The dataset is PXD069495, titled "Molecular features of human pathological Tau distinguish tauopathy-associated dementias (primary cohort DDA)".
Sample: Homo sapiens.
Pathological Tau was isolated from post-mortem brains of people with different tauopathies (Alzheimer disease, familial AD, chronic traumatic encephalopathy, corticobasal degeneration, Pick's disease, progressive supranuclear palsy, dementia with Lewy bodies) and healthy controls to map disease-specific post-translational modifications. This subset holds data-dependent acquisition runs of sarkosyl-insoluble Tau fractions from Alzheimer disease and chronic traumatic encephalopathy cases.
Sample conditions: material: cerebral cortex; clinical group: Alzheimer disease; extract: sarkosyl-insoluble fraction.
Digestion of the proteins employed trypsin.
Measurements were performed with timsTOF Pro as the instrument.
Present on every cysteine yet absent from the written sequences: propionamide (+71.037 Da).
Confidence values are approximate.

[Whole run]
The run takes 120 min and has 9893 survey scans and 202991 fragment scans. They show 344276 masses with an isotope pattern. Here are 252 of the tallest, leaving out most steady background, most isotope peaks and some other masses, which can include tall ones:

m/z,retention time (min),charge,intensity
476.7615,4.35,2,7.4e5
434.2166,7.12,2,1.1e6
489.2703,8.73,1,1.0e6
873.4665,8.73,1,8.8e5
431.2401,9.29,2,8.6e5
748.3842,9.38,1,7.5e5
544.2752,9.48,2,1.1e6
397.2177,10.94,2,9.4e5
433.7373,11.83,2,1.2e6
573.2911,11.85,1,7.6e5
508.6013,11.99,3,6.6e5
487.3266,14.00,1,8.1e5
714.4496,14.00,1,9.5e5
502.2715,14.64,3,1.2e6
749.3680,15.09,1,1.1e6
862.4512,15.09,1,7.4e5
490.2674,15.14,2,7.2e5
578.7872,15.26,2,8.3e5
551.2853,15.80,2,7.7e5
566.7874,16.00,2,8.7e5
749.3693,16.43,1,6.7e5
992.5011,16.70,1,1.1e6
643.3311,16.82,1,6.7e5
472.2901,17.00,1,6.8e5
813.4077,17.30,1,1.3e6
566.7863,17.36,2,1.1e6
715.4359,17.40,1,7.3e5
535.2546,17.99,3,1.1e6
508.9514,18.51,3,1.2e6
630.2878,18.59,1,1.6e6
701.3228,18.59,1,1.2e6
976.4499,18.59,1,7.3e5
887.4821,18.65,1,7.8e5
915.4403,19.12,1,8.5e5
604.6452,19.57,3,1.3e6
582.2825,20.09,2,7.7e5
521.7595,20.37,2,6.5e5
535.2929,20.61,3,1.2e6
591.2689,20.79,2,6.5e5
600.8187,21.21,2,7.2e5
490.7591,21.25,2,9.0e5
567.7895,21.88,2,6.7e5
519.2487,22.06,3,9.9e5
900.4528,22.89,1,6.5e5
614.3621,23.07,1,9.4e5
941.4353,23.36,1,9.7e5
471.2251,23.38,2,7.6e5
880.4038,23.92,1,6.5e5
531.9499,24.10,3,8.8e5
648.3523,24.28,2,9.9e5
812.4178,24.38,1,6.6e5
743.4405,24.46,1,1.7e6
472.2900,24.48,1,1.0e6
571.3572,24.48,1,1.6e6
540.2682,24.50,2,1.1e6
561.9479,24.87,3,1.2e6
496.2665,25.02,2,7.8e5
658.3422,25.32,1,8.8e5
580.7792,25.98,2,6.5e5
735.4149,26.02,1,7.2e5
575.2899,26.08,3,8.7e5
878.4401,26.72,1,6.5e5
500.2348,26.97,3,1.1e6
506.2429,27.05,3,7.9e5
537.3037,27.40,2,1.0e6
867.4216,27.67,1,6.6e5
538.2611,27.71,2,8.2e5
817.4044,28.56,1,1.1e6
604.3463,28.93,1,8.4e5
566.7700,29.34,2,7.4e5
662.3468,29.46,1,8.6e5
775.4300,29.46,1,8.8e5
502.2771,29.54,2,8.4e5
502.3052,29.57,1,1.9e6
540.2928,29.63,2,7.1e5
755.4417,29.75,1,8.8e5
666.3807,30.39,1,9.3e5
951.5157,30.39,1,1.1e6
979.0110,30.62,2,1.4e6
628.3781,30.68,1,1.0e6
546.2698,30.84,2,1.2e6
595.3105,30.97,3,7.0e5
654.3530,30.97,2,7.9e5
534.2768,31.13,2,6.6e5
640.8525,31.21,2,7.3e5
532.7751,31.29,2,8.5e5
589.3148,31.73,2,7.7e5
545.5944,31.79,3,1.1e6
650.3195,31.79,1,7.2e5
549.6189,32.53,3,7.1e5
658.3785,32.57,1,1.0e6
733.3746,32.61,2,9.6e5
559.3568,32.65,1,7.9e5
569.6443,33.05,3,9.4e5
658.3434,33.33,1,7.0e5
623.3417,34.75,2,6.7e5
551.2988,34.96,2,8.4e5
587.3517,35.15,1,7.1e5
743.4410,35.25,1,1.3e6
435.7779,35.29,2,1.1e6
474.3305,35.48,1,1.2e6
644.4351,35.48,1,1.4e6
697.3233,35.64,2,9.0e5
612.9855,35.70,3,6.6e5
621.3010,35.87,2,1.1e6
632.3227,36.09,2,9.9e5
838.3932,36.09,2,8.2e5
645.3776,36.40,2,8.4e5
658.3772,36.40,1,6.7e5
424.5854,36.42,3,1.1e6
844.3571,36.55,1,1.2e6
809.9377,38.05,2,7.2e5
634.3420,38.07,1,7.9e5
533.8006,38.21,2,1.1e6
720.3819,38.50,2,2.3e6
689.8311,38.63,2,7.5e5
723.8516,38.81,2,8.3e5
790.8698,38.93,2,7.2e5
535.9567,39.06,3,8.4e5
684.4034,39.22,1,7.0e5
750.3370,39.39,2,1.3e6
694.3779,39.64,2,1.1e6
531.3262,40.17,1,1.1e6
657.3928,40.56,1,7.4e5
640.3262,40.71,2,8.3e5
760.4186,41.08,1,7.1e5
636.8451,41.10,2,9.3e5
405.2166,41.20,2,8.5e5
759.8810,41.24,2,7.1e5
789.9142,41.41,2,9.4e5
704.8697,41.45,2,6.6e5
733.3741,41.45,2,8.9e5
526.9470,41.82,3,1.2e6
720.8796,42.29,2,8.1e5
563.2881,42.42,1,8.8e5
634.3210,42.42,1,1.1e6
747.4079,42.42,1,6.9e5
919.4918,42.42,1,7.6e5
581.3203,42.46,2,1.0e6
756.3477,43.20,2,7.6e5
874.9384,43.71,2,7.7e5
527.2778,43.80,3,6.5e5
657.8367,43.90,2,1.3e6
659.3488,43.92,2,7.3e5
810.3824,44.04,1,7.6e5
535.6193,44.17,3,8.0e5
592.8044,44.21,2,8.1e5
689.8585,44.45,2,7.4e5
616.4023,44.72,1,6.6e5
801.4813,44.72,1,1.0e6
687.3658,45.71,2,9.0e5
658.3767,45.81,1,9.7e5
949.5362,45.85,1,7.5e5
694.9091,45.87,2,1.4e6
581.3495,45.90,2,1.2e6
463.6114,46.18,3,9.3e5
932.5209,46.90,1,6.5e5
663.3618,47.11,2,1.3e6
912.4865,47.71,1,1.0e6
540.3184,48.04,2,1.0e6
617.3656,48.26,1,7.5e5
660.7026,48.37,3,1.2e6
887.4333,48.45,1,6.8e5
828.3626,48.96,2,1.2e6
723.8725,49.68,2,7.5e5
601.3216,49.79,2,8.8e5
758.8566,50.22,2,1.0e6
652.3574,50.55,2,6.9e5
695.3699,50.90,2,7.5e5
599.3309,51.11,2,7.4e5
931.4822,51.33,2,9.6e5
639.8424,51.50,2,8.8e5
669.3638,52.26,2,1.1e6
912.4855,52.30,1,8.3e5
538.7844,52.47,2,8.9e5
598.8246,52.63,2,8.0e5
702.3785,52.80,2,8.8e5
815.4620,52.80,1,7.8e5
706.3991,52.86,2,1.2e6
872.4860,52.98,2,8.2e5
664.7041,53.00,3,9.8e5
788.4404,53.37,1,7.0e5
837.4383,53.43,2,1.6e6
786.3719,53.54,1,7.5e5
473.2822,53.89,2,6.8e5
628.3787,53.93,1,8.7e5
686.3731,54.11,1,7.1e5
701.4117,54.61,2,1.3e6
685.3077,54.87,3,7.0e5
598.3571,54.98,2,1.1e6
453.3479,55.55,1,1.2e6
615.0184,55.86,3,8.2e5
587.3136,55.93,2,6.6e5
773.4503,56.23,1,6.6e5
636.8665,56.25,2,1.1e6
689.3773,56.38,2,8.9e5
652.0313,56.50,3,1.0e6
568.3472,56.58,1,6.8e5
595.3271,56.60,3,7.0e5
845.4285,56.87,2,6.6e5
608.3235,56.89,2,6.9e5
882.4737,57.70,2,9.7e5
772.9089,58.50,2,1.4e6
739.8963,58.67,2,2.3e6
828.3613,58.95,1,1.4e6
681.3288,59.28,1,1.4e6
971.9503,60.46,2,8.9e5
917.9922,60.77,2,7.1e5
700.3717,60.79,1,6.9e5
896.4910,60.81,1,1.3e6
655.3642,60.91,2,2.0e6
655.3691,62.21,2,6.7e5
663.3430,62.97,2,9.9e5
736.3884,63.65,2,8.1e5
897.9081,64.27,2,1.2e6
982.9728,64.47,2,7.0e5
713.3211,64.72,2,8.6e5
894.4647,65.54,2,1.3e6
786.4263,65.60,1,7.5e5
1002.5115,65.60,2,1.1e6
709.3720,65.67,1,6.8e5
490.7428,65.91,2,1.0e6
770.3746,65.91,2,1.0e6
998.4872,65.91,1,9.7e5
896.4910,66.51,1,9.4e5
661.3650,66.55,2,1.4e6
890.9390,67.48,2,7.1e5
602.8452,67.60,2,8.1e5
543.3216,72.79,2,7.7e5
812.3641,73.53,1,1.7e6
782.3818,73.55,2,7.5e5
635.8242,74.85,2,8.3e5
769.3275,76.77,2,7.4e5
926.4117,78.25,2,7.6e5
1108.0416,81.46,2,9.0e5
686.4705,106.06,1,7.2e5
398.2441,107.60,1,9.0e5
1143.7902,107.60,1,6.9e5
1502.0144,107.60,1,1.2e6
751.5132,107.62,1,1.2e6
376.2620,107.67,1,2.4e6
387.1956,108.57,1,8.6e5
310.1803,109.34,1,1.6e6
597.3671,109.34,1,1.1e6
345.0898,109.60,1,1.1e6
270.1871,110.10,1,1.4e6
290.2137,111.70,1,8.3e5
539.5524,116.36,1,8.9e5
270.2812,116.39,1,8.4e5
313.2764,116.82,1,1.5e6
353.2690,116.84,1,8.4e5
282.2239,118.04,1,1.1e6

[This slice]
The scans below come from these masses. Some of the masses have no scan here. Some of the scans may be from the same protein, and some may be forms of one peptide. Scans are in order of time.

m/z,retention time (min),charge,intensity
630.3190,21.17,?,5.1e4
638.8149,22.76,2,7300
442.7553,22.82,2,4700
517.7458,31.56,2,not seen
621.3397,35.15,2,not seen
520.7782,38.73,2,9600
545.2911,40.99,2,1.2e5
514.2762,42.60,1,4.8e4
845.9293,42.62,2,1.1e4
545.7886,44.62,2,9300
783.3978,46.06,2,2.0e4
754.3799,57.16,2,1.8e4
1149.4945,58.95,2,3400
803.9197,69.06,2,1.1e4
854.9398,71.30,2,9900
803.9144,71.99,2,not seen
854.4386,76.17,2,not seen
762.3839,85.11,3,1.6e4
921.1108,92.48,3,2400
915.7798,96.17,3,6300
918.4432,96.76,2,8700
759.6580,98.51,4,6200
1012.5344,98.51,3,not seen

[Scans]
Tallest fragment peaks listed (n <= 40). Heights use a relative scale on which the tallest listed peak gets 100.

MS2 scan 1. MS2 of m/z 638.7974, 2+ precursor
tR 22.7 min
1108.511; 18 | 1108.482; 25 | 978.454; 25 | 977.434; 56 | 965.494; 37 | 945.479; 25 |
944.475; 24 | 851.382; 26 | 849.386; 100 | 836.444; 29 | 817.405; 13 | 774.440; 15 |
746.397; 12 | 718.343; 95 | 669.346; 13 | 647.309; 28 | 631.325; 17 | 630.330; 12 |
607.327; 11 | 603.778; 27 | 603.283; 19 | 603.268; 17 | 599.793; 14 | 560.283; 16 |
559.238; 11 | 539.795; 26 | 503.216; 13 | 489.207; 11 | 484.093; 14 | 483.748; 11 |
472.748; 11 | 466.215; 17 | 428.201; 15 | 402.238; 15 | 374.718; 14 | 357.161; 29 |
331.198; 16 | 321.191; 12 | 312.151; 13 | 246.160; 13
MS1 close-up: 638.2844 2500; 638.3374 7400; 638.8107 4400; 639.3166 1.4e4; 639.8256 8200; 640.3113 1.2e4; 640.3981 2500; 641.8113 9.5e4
Proposed sequence: APMQMASAQDAR (confidence 0.99)
Protein: Ras-related protein Rab-3C (RAB3C, Q96E17)
Peak annotations:
  246.160 y2
  428.201 b4
  559.238 b5
  560.283 y5
  603.268 y11^2
  647.309 y6
  718.343 y7
  849.386 y8
  977.434 y9
  1108.482 y10

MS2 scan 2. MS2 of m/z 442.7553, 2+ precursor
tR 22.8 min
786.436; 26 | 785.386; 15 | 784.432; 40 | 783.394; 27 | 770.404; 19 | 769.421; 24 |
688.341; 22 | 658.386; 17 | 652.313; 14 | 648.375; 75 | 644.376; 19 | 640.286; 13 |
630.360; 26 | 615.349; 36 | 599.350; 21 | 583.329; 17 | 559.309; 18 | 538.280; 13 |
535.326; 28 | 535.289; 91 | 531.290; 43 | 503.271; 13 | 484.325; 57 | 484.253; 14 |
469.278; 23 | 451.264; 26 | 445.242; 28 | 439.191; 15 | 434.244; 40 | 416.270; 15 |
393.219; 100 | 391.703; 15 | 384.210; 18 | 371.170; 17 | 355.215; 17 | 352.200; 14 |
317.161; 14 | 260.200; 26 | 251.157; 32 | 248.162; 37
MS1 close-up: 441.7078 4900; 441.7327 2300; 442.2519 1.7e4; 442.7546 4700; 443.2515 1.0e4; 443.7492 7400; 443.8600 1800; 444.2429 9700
Proposed sequence: VHLTWTK (confidence 0.98)
Protein: Solute carrier family 12 member 5 (SLC12A5, Q9H2X9)
Peak annotations:
  248.162 y2
  352.200 int HLT
  384.210 y6-H2O^2
  393.219 y6^2
  434.244 y3
  451.264 b4
  535.289 y4
  538.280 int HLTW
  630.360 y5-H2O
  648.375 y5

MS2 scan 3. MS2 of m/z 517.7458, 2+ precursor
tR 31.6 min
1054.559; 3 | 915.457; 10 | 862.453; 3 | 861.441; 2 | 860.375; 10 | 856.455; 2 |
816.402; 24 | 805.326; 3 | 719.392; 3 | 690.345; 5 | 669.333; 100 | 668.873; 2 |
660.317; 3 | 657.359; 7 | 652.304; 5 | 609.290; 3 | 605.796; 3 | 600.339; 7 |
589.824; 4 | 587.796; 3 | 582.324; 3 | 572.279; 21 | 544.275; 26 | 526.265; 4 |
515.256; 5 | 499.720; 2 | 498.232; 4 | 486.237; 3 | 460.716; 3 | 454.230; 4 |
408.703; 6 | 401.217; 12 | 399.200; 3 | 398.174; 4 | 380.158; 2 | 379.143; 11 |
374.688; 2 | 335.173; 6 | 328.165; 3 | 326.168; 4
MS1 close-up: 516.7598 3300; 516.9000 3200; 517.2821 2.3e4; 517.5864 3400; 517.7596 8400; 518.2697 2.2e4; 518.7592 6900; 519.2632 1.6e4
Proposed sequence: SMFPGNPER (confidence 0.99)
Protein: Solute carrier family 12 member 5 (SLC12A5, Q9H2X9)
Peak annotations:
  326.168 y6-H2O^2
  335.173 y6^2
  401.217 y3
  408.703 y7^2
  498.232 y4-NH3
  515.256 y4
  572.279 y5
  652.304 y6-NH3
  669.333 y6
  816.402 y7
  860.375 b8

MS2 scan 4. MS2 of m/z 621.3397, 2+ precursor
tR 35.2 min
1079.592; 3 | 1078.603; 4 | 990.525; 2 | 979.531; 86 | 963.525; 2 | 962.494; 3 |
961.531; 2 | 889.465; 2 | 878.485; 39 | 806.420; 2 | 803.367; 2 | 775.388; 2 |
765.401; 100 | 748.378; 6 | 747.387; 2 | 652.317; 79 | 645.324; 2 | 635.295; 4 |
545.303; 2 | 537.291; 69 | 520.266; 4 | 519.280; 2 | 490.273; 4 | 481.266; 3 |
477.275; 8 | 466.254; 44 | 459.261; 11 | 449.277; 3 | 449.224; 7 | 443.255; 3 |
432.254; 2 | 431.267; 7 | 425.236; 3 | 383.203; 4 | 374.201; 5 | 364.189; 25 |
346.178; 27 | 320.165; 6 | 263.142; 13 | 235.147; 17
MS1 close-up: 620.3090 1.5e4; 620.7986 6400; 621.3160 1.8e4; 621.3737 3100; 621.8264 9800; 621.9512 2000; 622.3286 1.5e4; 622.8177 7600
Proposed sequence: YVTIIDAPGHR (confidence 0.99)
Protein: Elongation factor 1-alpha 1 (EEF1A1, P68104) (or a close relative)
Peak annotations:
  235.147 a2
  263.142 b2
  346.178 b3-H2O
  364.189 b3
  374.201 y7-H2O^2
  383.203 y7^2
  449.224 y4-NH3
  449.277 a4
  459.261 b4-H2O
  466.254 y4
  477.275 b4
  481.266 y9-H2O^2
  490.273 y9^2
  520.266 y5-NH3
  537.291 y5
  635.295 y6-NH3
  652.317 y6
  747.387 y7-H2O
  748.378 y7-NH3
  765.401 y7
  878.485 y8
  961.531 y9-H2O
  962.494 y9-NH3
  979.531 y9
  1078.603 y10

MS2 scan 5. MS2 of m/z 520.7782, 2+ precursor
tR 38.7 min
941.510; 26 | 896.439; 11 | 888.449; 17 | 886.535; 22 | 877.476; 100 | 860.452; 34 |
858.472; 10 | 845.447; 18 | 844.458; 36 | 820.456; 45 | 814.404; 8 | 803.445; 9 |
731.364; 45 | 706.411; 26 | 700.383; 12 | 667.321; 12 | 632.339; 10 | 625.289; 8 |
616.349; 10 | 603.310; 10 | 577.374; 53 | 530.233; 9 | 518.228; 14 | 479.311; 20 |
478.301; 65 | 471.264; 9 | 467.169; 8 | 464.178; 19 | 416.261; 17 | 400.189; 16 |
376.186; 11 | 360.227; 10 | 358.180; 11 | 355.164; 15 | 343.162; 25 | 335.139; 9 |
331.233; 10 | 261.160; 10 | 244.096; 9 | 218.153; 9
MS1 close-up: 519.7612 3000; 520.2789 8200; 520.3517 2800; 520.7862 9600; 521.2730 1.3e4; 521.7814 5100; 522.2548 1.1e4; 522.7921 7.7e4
Proposed sequence: YGNEVFLAK (confidence 0.99)
Protein: T-complex protein 1 subunit theta (CCT8, P50990)
Peak annotations:
  218.153 y2
  261.160 int FL
  331.233 y3
  335.139 b3
  343.162 int NEV
  360.227 int VFL
  376.186 int EVF
  464.178 b4
  478.301 y4
  577.374 y5
  706.411 y6
  820.456 y7
  860.452 y8-NH3
  877.476 y8

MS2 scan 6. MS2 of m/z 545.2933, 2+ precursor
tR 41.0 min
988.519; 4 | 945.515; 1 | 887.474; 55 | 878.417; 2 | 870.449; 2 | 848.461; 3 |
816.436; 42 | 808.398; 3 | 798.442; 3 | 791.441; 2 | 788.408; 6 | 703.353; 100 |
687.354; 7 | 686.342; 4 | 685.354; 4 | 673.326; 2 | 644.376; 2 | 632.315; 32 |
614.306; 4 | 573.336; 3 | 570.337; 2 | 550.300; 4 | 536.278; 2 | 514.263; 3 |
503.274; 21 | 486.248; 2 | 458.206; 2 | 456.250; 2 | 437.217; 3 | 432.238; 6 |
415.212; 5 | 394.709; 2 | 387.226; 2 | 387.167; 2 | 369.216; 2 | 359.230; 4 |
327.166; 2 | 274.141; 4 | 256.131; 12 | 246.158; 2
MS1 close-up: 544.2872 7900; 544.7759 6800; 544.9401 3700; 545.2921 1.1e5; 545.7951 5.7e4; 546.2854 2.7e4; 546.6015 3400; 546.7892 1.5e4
Proposed sequence: APLGTNFVDR (confidence 0.60) / another sequence or form (confidence 0.40)
Protein: Nucleosome assembly protein 1-like 3 (NAP1L3, Q99457), if the peptide is right
Peak annotations:
  536.278 y4
  632.315 y5-H2O
  808.398 y7

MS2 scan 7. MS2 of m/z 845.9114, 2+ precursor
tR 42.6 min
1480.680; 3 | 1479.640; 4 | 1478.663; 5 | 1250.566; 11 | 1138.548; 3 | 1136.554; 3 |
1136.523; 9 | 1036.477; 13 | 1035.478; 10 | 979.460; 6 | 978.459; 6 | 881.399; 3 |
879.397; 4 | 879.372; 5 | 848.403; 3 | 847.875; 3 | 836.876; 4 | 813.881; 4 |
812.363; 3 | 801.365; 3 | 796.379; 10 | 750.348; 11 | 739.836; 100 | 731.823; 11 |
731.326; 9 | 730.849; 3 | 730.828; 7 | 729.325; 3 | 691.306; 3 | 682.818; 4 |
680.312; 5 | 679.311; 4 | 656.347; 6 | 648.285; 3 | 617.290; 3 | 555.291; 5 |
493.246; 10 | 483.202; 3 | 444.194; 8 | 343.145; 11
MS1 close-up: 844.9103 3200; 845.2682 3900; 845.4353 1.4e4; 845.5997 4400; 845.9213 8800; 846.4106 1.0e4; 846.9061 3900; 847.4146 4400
Proposed sequence: VLPMNTGVEAGETACK (confidence 0.99)
Protein: Ornithine aminotransferase, mitochondrial (OAT, P04181)
Peak annotations:
  343.145 int PMN
  444.194 int PMNT
  493.246 y4
  555.291 b5
  656.347 b6
  679.311 y6
  691.306 y13^2
  730.828 y14-H2O^2
  731.326 y14-NH3^2
  731.823 y14-NH3^2 iso1
  739.836 y14^2
  750.348 y7
  796.379 y15^2
  879.397 y8
  978.459 y9
  979.460 y9 iso1
  1035.478 y10
  1136.523 y11
  1250.566 y12
  1478.663 y14

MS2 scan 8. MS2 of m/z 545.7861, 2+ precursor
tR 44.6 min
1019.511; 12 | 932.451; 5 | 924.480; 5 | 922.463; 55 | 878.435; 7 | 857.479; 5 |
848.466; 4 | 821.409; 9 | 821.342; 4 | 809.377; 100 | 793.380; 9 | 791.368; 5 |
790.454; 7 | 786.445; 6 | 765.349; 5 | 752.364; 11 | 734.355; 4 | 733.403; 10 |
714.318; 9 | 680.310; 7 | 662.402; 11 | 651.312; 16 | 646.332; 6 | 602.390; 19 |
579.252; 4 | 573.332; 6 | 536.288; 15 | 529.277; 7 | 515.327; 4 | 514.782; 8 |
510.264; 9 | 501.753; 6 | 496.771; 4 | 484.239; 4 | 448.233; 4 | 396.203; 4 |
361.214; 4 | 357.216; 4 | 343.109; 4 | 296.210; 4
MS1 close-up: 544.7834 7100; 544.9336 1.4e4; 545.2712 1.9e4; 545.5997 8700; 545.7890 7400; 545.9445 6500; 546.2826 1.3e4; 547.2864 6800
Proposed sequence: APLGTN[+0.9840]FVDR (confidence 0.99)
Protein: Nucleosome assembly protein 1-like 3 (NAP1L3, Q99457)
Peak annotations:
  484.239 int PLGTN[+0.9840]
  501.753 y9-NH3^2
  510.264 y9^2
  536.288 y4
  651.312 y5
  734.355 y6-H2O
  752.364 y6
  791.368 y7-H2O
  809.377 y7
  922.463 y8
  1019.511 y9

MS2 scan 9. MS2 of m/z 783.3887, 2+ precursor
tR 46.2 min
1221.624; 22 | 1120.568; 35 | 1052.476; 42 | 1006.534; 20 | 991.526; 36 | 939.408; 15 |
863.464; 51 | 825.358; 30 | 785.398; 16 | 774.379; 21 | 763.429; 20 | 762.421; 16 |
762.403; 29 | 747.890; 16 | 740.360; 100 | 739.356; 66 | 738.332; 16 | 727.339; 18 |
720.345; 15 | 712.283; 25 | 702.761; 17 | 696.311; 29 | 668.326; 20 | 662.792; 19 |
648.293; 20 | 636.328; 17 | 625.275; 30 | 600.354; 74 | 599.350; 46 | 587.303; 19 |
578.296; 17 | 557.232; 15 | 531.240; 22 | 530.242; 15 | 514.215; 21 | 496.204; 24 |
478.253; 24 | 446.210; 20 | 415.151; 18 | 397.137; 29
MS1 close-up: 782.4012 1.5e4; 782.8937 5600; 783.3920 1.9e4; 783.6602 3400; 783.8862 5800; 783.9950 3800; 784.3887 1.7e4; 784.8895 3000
Proposed sequence: GCLTEQTYPEVVR (confidence 0.99)
Protein: Serine/threonine-protein phosphatase 2A 56 kDa regulatory subunit epsilon isoform (PPP2R5E, Q16537)
Peak annotations:
  446.210 b4
  557.232 b5-H2O
  599.350 y5
  762.421 y6
  774.379 p-H2O^2
  863.464 y7
  991.526 y8
  1120.568 y9
  1221.624 y10

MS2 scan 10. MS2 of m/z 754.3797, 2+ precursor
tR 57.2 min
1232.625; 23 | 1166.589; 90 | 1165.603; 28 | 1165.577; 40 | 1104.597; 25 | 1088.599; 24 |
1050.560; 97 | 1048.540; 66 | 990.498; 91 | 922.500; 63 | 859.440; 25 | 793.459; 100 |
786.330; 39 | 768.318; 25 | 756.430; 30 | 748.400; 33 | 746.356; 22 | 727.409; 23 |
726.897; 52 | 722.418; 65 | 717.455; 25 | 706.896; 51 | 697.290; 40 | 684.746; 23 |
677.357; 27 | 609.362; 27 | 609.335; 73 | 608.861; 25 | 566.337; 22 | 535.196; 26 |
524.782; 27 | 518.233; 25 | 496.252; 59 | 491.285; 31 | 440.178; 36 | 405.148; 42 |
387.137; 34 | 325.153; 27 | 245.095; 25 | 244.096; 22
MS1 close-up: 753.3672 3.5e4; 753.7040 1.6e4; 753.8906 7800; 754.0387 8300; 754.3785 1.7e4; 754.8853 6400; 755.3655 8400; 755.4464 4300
Proposed sequence: ENVDQEALLSYAR (confidence 0.99)
Protein: [F-actin]-monooxygenase MICAL3 (MICAL3, Q7RTP6)
Peak annotations:
  244.096 b2
  325.153 b3-H2O
  440.178 b4-H2O
  496.252 y4
  609.335 y5
  722.418 y6
  768.318 b7-H2O
  786.330 b7
  793.459 y7
  922.500 y8
  1050.560 y9
  1165.577 y10

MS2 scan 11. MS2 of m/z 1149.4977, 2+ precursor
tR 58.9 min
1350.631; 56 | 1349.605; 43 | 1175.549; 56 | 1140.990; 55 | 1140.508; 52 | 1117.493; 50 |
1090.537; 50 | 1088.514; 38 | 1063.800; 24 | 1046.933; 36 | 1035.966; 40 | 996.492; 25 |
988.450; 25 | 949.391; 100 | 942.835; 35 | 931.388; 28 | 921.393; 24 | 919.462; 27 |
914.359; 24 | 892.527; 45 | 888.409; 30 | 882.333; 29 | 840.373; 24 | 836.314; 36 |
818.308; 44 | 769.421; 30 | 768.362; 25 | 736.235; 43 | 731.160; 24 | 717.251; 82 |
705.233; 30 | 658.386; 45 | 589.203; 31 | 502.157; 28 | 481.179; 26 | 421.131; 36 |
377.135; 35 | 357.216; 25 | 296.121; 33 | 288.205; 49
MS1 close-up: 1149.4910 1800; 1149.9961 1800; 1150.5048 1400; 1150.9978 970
Proposed sequence: NNM[+15.9949]ETETLCSDEDAQELLR (confidence 0.90)
Protein: Rap guanine nucleotide exchange factor 2 (RAPGEF2, Q9Y4G8)
Peak annotations:
  288.205 y2
  589.203 b5-NH3
  658.386 y5
  717.251 b6-H2O
  818.308 b7-H2O
  836.314 b7
  888.409 y15-H2O^2
  921.393 a8
  931.388 b8-H2O
  949.391 b8
  1088.514 y9
  1117.493 p-CH4SO^2
  1140.508 p-H2O^2
  1140.990 p-NH3^2
  1175.549 y10
  1349.605 y11

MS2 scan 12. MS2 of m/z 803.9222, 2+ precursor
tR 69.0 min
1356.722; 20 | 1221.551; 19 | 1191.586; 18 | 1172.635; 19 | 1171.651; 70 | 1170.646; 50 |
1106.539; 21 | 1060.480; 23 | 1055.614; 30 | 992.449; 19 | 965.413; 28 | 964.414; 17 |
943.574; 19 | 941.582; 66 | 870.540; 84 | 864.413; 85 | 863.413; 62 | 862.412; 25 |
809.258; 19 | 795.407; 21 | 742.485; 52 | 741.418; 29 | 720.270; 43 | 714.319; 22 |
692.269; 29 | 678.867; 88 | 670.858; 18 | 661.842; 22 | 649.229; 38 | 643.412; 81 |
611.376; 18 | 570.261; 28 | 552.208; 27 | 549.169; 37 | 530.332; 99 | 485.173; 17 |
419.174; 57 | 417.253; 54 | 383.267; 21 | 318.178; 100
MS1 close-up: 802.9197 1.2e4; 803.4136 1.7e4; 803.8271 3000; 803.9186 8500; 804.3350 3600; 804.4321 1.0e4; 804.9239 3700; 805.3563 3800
Proposed sequence: YSWDNAQVILVGNK (confidence 0.50) / YSWDNAQVLLVGNK (confidence 0.50)
Protein: Ras-related protein Rab-3C (RAB3C, Q96E17) (or a close relative)
Peak annotations under the best match:
  318.178 y3
  383.267 int ILVG
  419.174 b3-H2O
  530.332 y5
  552.208 b4
  643.412 y6
  649.229 b5-NH3
  678.867 y12^2
  720.270 b6-NH3
  742.485 y7
  795.407 p-NH3^2
  870.540 y8
  941.582 y9
  964.414 b8
  1055.614 y10
  1060.480 b9-NH3
  1170.646 y11
  1171.651 y11 iso1
  1356.722 y12

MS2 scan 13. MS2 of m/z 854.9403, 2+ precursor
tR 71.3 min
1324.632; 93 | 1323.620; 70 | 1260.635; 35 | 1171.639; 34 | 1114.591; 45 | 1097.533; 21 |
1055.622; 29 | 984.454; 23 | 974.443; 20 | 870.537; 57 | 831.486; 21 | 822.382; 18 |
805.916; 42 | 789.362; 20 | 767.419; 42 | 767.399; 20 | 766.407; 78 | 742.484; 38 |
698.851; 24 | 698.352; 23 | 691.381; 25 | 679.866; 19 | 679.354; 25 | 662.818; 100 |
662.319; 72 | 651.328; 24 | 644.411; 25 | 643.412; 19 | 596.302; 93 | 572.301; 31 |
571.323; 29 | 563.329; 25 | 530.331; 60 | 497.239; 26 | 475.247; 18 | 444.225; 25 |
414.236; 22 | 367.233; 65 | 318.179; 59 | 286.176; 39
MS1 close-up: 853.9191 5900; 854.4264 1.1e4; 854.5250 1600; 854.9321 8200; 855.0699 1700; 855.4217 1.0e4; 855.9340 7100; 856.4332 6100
Proposed sequence: TYSWDNAQVILVGNK via the M+1 peak (confidence 0.70) / TYSWDN[+0.9840]AQVILVGNK (confidence 0.05) / another sequence or form (confidence 0.25)
Protein: Ras-related protein Rab-3C (RAB3C, Q96E17) (or a close relative), if the peptide is right
Peak annotations under the best match:
  318.179 y3
  530.331 y5
  643.412 y6
  644.411 y6 iso1
  742.484 y7
  870.537 y8
  1055.622 y10

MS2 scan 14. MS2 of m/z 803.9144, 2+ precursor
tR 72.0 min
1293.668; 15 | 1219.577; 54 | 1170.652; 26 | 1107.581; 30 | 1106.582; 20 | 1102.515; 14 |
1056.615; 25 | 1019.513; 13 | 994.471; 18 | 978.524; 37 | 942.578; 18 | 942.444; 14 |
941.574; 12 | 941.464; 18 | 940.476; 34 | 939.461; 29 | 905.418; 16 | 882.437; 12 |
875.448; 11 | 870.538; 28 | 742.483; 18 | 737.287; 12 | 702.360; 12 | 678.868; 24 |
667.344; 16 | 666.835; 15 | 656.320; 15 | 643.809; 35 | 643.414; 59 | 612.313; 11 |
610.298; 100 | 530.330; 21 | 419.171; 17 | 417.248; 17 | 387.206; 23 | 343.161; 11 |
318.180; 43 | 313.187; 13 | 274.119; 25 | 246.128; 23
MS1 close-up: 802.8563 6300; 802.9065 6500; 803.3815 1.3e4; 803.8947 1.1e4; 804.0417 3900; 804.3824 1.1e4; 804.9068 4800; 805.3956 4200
Proposed sequence: YSWDNAQVILVGNK (confidence 0.50) / YSWDNAQVLLVGNK (confidence 0.50)
Protein: Ras-related protein Rab-3C (RAB3C, Q96E17) (or a close relative)
Peak annotations under the best match:
  318.180 y3
  417.248 y4
  419.171 b3-H2O
  530.330 y5
  643.414 y6
  678.868 y12^2
  737.287 b6
  742.483 y7
  870.538 y8
  941.574 y9
  1170.652 y11

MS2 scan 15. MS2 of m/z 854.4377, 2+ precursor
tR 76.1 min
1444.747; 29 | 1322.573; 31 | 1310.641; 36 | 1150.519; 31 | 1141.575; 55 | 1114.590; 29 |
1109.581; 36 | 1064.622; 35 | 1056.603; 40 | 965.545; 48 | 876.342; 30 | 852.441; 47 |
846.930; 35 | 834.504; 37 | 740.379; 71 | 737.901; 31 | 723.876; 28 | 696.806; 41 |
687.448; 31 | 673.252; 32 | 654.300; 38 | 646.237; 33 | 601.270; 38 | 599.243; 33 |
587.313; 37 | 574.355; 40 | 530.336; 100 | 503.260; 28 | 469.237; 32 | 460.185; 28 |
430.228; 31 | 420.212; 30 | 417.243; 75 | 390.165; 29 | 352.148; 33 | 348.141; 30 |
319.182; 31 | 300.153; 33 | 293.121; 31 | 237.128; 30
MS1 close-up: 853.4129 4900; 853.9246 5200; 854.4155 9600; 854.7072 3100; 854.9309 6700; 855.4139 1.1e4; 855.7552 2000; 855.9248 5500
Proposed sequence: TYSWDNAQVILVGNK (confidence 0.30) / TYSWDNAQVLLVGNK (confidence 0.30) / another sequence or form (confidence 0.40)
Protein: Ras-related protein Rab-3C (RAB3C, Q96E17) (or a close relative), if the peptide is right
Peak annotations under the best match:
  237.128 a2
  352.148 b3
  417.243 y4
  530.336 y5

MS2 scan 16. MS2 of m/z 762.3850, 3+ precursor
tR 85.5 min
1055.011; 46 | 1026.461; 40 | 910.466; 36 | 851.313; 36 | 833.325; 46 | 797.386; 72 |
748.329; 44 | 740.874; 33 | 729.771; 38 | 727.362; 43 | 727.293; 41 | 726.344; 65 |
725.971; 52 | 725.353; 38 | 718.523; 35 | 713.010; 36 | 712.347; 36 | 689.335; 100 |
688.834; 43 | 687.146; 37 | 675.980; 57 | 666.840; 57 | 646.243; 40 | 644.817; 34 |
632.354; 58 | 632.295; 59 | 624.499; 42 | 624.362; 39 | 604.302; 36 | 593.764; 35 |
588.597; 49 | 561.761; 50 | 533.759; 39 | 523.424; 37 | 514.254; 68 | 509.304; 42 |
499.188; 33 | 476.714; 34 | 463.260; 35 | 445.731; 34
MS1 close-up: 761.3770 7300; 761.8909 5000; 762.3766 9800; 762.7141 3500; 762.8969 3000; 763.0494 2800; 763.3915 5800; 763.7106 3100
Proposed sequence: AANM[+15.9949]IPAHDSPLAALAFDASGTK (confidence 0.60) / another sequence or form (confidence 0.40)
Protein: WD repeat domain phosphoinositide-interacting protein 2 (WIPI2, Q9Y4P8), if the peptide is right
Peak annotations:
  463.260 y5
  688.834 b14^2
  725.353 y7

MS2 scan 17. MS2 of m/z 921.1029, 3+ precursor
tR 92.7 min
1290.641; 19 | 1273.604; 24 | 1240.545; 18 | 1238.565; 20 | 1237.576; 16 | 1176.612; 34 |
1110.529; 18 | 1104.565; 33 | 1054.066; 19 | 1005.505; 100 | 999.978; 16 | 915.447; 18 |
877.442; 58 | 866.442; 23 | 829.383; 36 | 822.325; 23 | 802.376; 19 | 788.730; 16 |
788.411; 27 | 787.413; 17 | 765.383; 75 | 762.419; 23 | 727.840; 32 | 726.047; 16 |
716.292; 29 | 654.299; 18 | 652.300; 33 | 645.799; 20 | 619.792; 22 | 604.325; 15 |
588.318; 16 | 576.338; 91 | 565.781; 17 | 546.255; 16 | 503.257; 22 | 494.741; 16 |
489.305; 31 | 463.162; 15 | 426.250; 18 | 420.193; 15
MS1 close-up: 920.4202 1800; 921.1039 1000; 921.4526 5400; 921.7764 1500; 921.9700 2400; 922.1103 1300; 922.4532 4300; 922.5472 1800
Proposed sequence: ILM[+15.9949]YDITNEESFNAVQDWSTQIK (confidence 0.90)
Protein: Ras-related protein Rab-3C (RAB3C, Q96E17) (or a close relative)
Peak annotations:
  489.305 y4
  494.741 y8-NH3^2
  503.257 y8^2
  576.338 y5
  652.300 b5
  762.419 y6
  765.383 b6
  866.442 b7
  877.442 y7
  915.447 p-NH3^3
  1005.505 y8
  1104.565 y9
  1238.565 b10

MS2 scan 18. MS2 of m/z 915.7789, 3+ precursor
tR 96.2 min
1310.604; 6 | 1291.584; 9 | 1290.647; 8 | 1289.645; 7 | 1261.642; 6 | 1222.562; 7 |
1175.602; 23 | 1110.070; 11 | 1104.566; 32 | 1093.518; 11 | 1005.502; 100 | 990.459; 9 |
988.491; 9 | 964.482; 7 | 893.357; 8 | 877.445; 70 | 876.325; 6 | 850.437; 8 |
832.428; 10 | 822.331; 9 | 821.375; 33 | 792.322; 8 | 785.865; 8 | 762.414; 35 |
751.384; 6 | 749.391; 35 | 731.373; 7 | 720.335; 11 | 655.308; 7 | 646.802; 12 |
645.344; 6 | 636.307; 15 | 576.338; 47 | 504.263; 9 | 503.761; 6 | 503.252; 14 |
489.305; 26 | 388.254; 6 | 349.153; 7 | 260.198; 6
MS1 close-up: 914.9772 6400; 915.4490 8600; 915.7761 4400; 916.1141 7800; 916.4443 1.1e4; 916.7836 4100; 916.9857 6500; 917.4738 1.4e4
Relative to scan 17, this peptide measures about 15.97 Da lighter. Shared peaks include that scan's y4, y5, y6, y7, y8, y8^2 and y9.
Proposed sequence: ILMYDITNEESFNAVQDWSTQIK (confidence 0.99)
Protein: Ras-related protein Rab-3C (RAB3C, Q96E17) (or a close relative)
Peak annotations:
  260.198 y2
  349.153 int SFN
  388.254 y3
  489.305 y4
  503.252 y8^2
  576.338 y5
  636.307 b5
  731.373 b6-H2O
  749.391 b6
  762.414 y6
  832.428 b7-H2O
  850.437 b7
  877.445 y7
  964.482 b8
  990.459 y17-NH3^2
  1005.502 y8
  1093.518 b9
  1104.566 y9
  1175.602 y10
  1222.562 b10
  1289.645 y11
  1290.647 y11 iso1
  1291.584 b11-H2O

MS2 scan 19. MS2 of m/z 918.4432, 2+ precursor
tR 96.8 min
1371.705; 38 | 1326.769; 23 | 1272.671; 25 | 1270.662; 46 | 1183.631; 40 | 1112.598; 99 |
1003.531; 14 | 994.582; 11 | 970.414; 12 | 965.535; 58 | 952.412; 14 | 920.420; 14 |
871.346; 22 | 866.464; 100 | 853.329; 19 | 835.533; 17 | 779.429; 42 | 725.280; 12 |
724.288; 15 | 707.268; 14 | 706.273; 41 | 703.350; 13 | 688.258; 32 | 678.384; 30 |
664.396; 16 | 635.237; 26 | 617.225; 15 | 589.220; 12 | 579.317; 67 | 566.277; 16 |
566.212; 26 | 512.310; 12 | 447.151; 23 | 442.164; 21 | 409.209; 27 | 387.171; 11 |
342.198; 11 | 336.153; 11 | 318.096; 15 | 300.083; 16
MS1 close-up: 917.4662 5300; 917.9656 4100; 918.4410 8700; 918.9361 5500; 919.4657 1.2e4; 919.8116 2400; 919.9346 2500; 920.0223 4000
Proposed sequence: DDSFTSAFVSTVGIDFK (confidence 0.99)
Protein: Ras-related protein Rab-3C (RAB3C, Q96E17)
Peak annotations:
  300.083 b3-H2O
  318.096 b3
  336.153 int SFT
  409.209 y3
  447.151 b4-H2O
  566.212 b5
  579.317 y5
  635.237 b6-H2O
  678.384 y6
  706.273 b7-H2O
  724.288 b7
  779.429 y7
  853.329 b8-H2O
  866.464 y8
  871.346 b8
  952.412 b9-H2O
  965.535 y9
  970.414 b9
  1112.598 y10
  1183.631 y11
  1270.662 y12
  1371.705 y13

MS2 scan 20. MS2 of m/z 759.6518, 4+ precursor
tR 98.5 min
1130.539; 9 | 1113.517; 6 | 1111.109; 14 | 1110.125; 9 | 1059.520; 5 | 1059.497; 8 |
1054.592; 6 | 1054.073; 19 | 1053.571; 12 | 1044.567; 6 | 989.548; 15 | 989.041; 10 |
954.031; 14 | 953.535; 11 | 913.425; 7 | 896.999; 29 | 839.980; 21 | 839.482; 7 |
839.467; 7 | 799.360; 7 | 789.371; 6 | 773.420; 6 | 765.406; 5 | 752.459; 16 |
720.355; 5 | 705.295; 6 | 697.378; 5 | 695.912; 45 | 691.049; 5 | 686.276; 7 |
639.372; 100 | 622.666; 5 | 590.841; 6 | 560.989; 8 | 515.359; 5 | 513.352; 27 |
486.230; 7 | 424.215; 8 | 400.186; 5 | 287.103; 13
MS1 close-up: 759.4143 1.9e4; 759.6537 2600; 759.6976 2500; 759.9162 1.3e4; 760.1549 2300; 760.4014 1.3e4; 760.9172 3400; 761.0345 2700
Proposed sequence: DGNASGTTLLEALDCILPPTRPTDKPLR (confidence 0.90)
Protein: Elongation factor 1-alpha 1 (EEF1A1, P68104) (or a close relative)
Peak annotations:
  287.103 b3
  513.352 y4
  590.841 y10^2
  639.372 y11^2
  686.276 b8-H2O
  695.912 y12^2
  752.459 y13^2
  799.360 b9-H2O
  839.482 y14^2
  896.999 y15^2
  913.425 b10-NH3
  953.535 y16^2
  954.031 y16^2 iso1
  989.041 y17^2
  989.548 y17^2 iso1
  1044.567 y18-H2O^2
  1053.571 y18^2
  1054.073 y18^2 iso1
  1059.497 b11
  1110.125 y19^2
  1113.517 b12-NH3
  1130.539 b12

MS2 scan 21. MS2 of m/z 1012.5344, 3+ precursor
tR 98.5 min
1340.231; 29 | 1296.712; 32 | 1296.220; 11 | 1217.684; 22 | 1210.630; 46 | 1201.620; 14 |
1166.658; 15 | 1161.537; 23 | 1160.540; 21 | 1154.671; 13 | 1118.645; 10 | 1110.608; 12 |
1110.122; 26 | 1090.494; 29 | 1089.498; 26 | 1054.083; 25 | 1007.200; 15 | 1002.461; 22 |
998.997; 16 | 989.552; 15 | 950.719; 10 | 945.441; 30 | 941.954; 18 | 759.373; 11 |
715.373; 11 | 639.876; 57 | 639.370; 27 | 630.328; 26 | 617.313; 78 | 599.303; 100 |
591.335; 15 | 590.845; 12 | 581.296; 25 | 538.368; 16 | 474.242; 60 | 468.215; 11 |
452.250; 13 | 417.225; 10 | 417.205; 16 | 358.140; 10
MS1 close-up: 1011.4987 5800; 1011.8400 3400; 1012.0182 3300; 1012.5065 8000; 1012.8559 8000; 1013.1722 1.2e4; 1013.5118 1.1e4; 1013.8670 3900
The same neutral mass as scan 20, at another charge and at about the same time. Recurring here: that scan's y10^2, y11^2 and y19^2.
Proposed sequence: DGNASGTTLLEALDCILPPTRPTDKPLR (confidence 0.60) / another sequence or form (confidence 0.40)
Protein: Elongation factor 1-alpha 1 (EEF1A1, P68104) (or a close relative), if the peptide is right
Peak annotations:
  358.140 b4
  590.845 y10^2
  639.370 y11^2
  1110.122 y19^2
  1166.658 y20^2
  1296.220 y23^2
  1296.712 y23^2 iso1
Probably mixed in: SSLESIPLTLLPAAAAAGAAAASGGEEGVGGAGGR, charge 3, m/z 1012.86; its peaks: y5 417.225, y6 474.242, b6 617.313, y9 759.373, y11 945.441, y12 1002.461, y13 1089.498, b11 1154.671, y14 1160.540

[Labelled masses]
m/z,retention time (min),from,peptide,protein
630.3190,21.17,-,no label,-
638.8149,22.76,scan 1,APMQMASAQDAR,RAB3C
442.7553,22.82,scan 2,VHLTWTK,SLC12A5
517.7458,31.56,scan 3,SMFPGNPER,SLC12A5
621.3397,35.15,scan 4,YVTIIDAPGHR,EEF1A1 (or a close relative)
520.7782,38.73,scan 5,YGNEVFLAK,CCT8
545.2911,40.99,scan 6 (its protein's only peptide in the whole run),APLGTNFVDR (uncertain),"NAP1L3, if the peptide is right (rests on one peptide)"
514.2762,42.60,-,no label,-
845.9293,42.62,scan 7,VLPMNTGVEAGETACK,OAT
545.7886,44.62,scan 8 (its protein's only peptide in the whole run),APLGTN[+0.9840]FVDR,NAP1L3 (rests on one peptide)
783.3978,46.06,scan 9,GCLTEQTYPEVVR,PPP2R5E
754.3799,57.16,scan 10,ENVDQEALLSYAR,MICAL3
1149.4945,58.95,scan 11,NNM[+15.9949]ETETLCSDEDAQELLR,RAPGEF2
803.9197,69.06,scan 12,YSWDNAQVILVGNK (I or L uncertain),RAB3C (or a close relative)
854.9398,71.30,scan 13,TYSWDNAQVILVGNK via the M+1 peak (uncertain),"RAB3C (or a close relative), if the peptide is right"
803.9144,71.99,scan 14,YSWDNAQVILVGNK (I or L uncertain),RAB3C (or a close relative)
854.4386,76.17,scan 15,TYSWDNAQVILVGNK (only a guess),"RAB3C (or a close relative), if the peptide is right"
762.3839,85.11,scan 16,AANM[+15.9949]IPAHDSPLAALAFDASGTK (uncertain),"WIPI2, if the peptide is right"
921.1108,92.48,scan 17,ILM[+15.9949]YDITNEESFNAVQDWSTQIK,RAB3C (or a close relative)
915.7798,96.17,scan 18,ILMYDITNEESFNAVQDWSTQIK,RAB3C (or a close relative)
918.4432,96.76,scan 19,DDSFTSAFVSTVGIDFK,RAB3C
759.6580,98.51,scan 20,DGNASGTTLLEALDCILPPTRPTDKPLR,EEF1A1 (or a close relative)
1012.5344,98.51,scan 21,DGNASGTTLLEALDCILPPTRPTDKPLR (uncertain),"EEF1A1 (or a close relative), if the peptide is right"

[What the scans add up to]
- Scans 1, 12, 14, 17, 18 and 19: 4 peptides of Ras-related protein Rab-3C (RAB3C, Q96E17). These scans cover residues 5-16, 52-68, 107-129 and 131-144 of its 227 residues. 2 of the peptides could also come from a close relative. Scans 13 and 15 may belong here too.
- Scans 2 and 3: 2 peptides of Solute carrier family 12 member 5 (SLC12A5, Q9H2X9). These scans cover residues 835-843 and 1027-1033 of its 1139 residues.
- Scans 4 and 20: 2 peptides of Elongation factor 1-alpha 1 (EEF1A1, P68104). These scans cover residues 86-96 and 220-247 of its 462 residues. Each could also come from a close relative. Scan 21 may belong here too.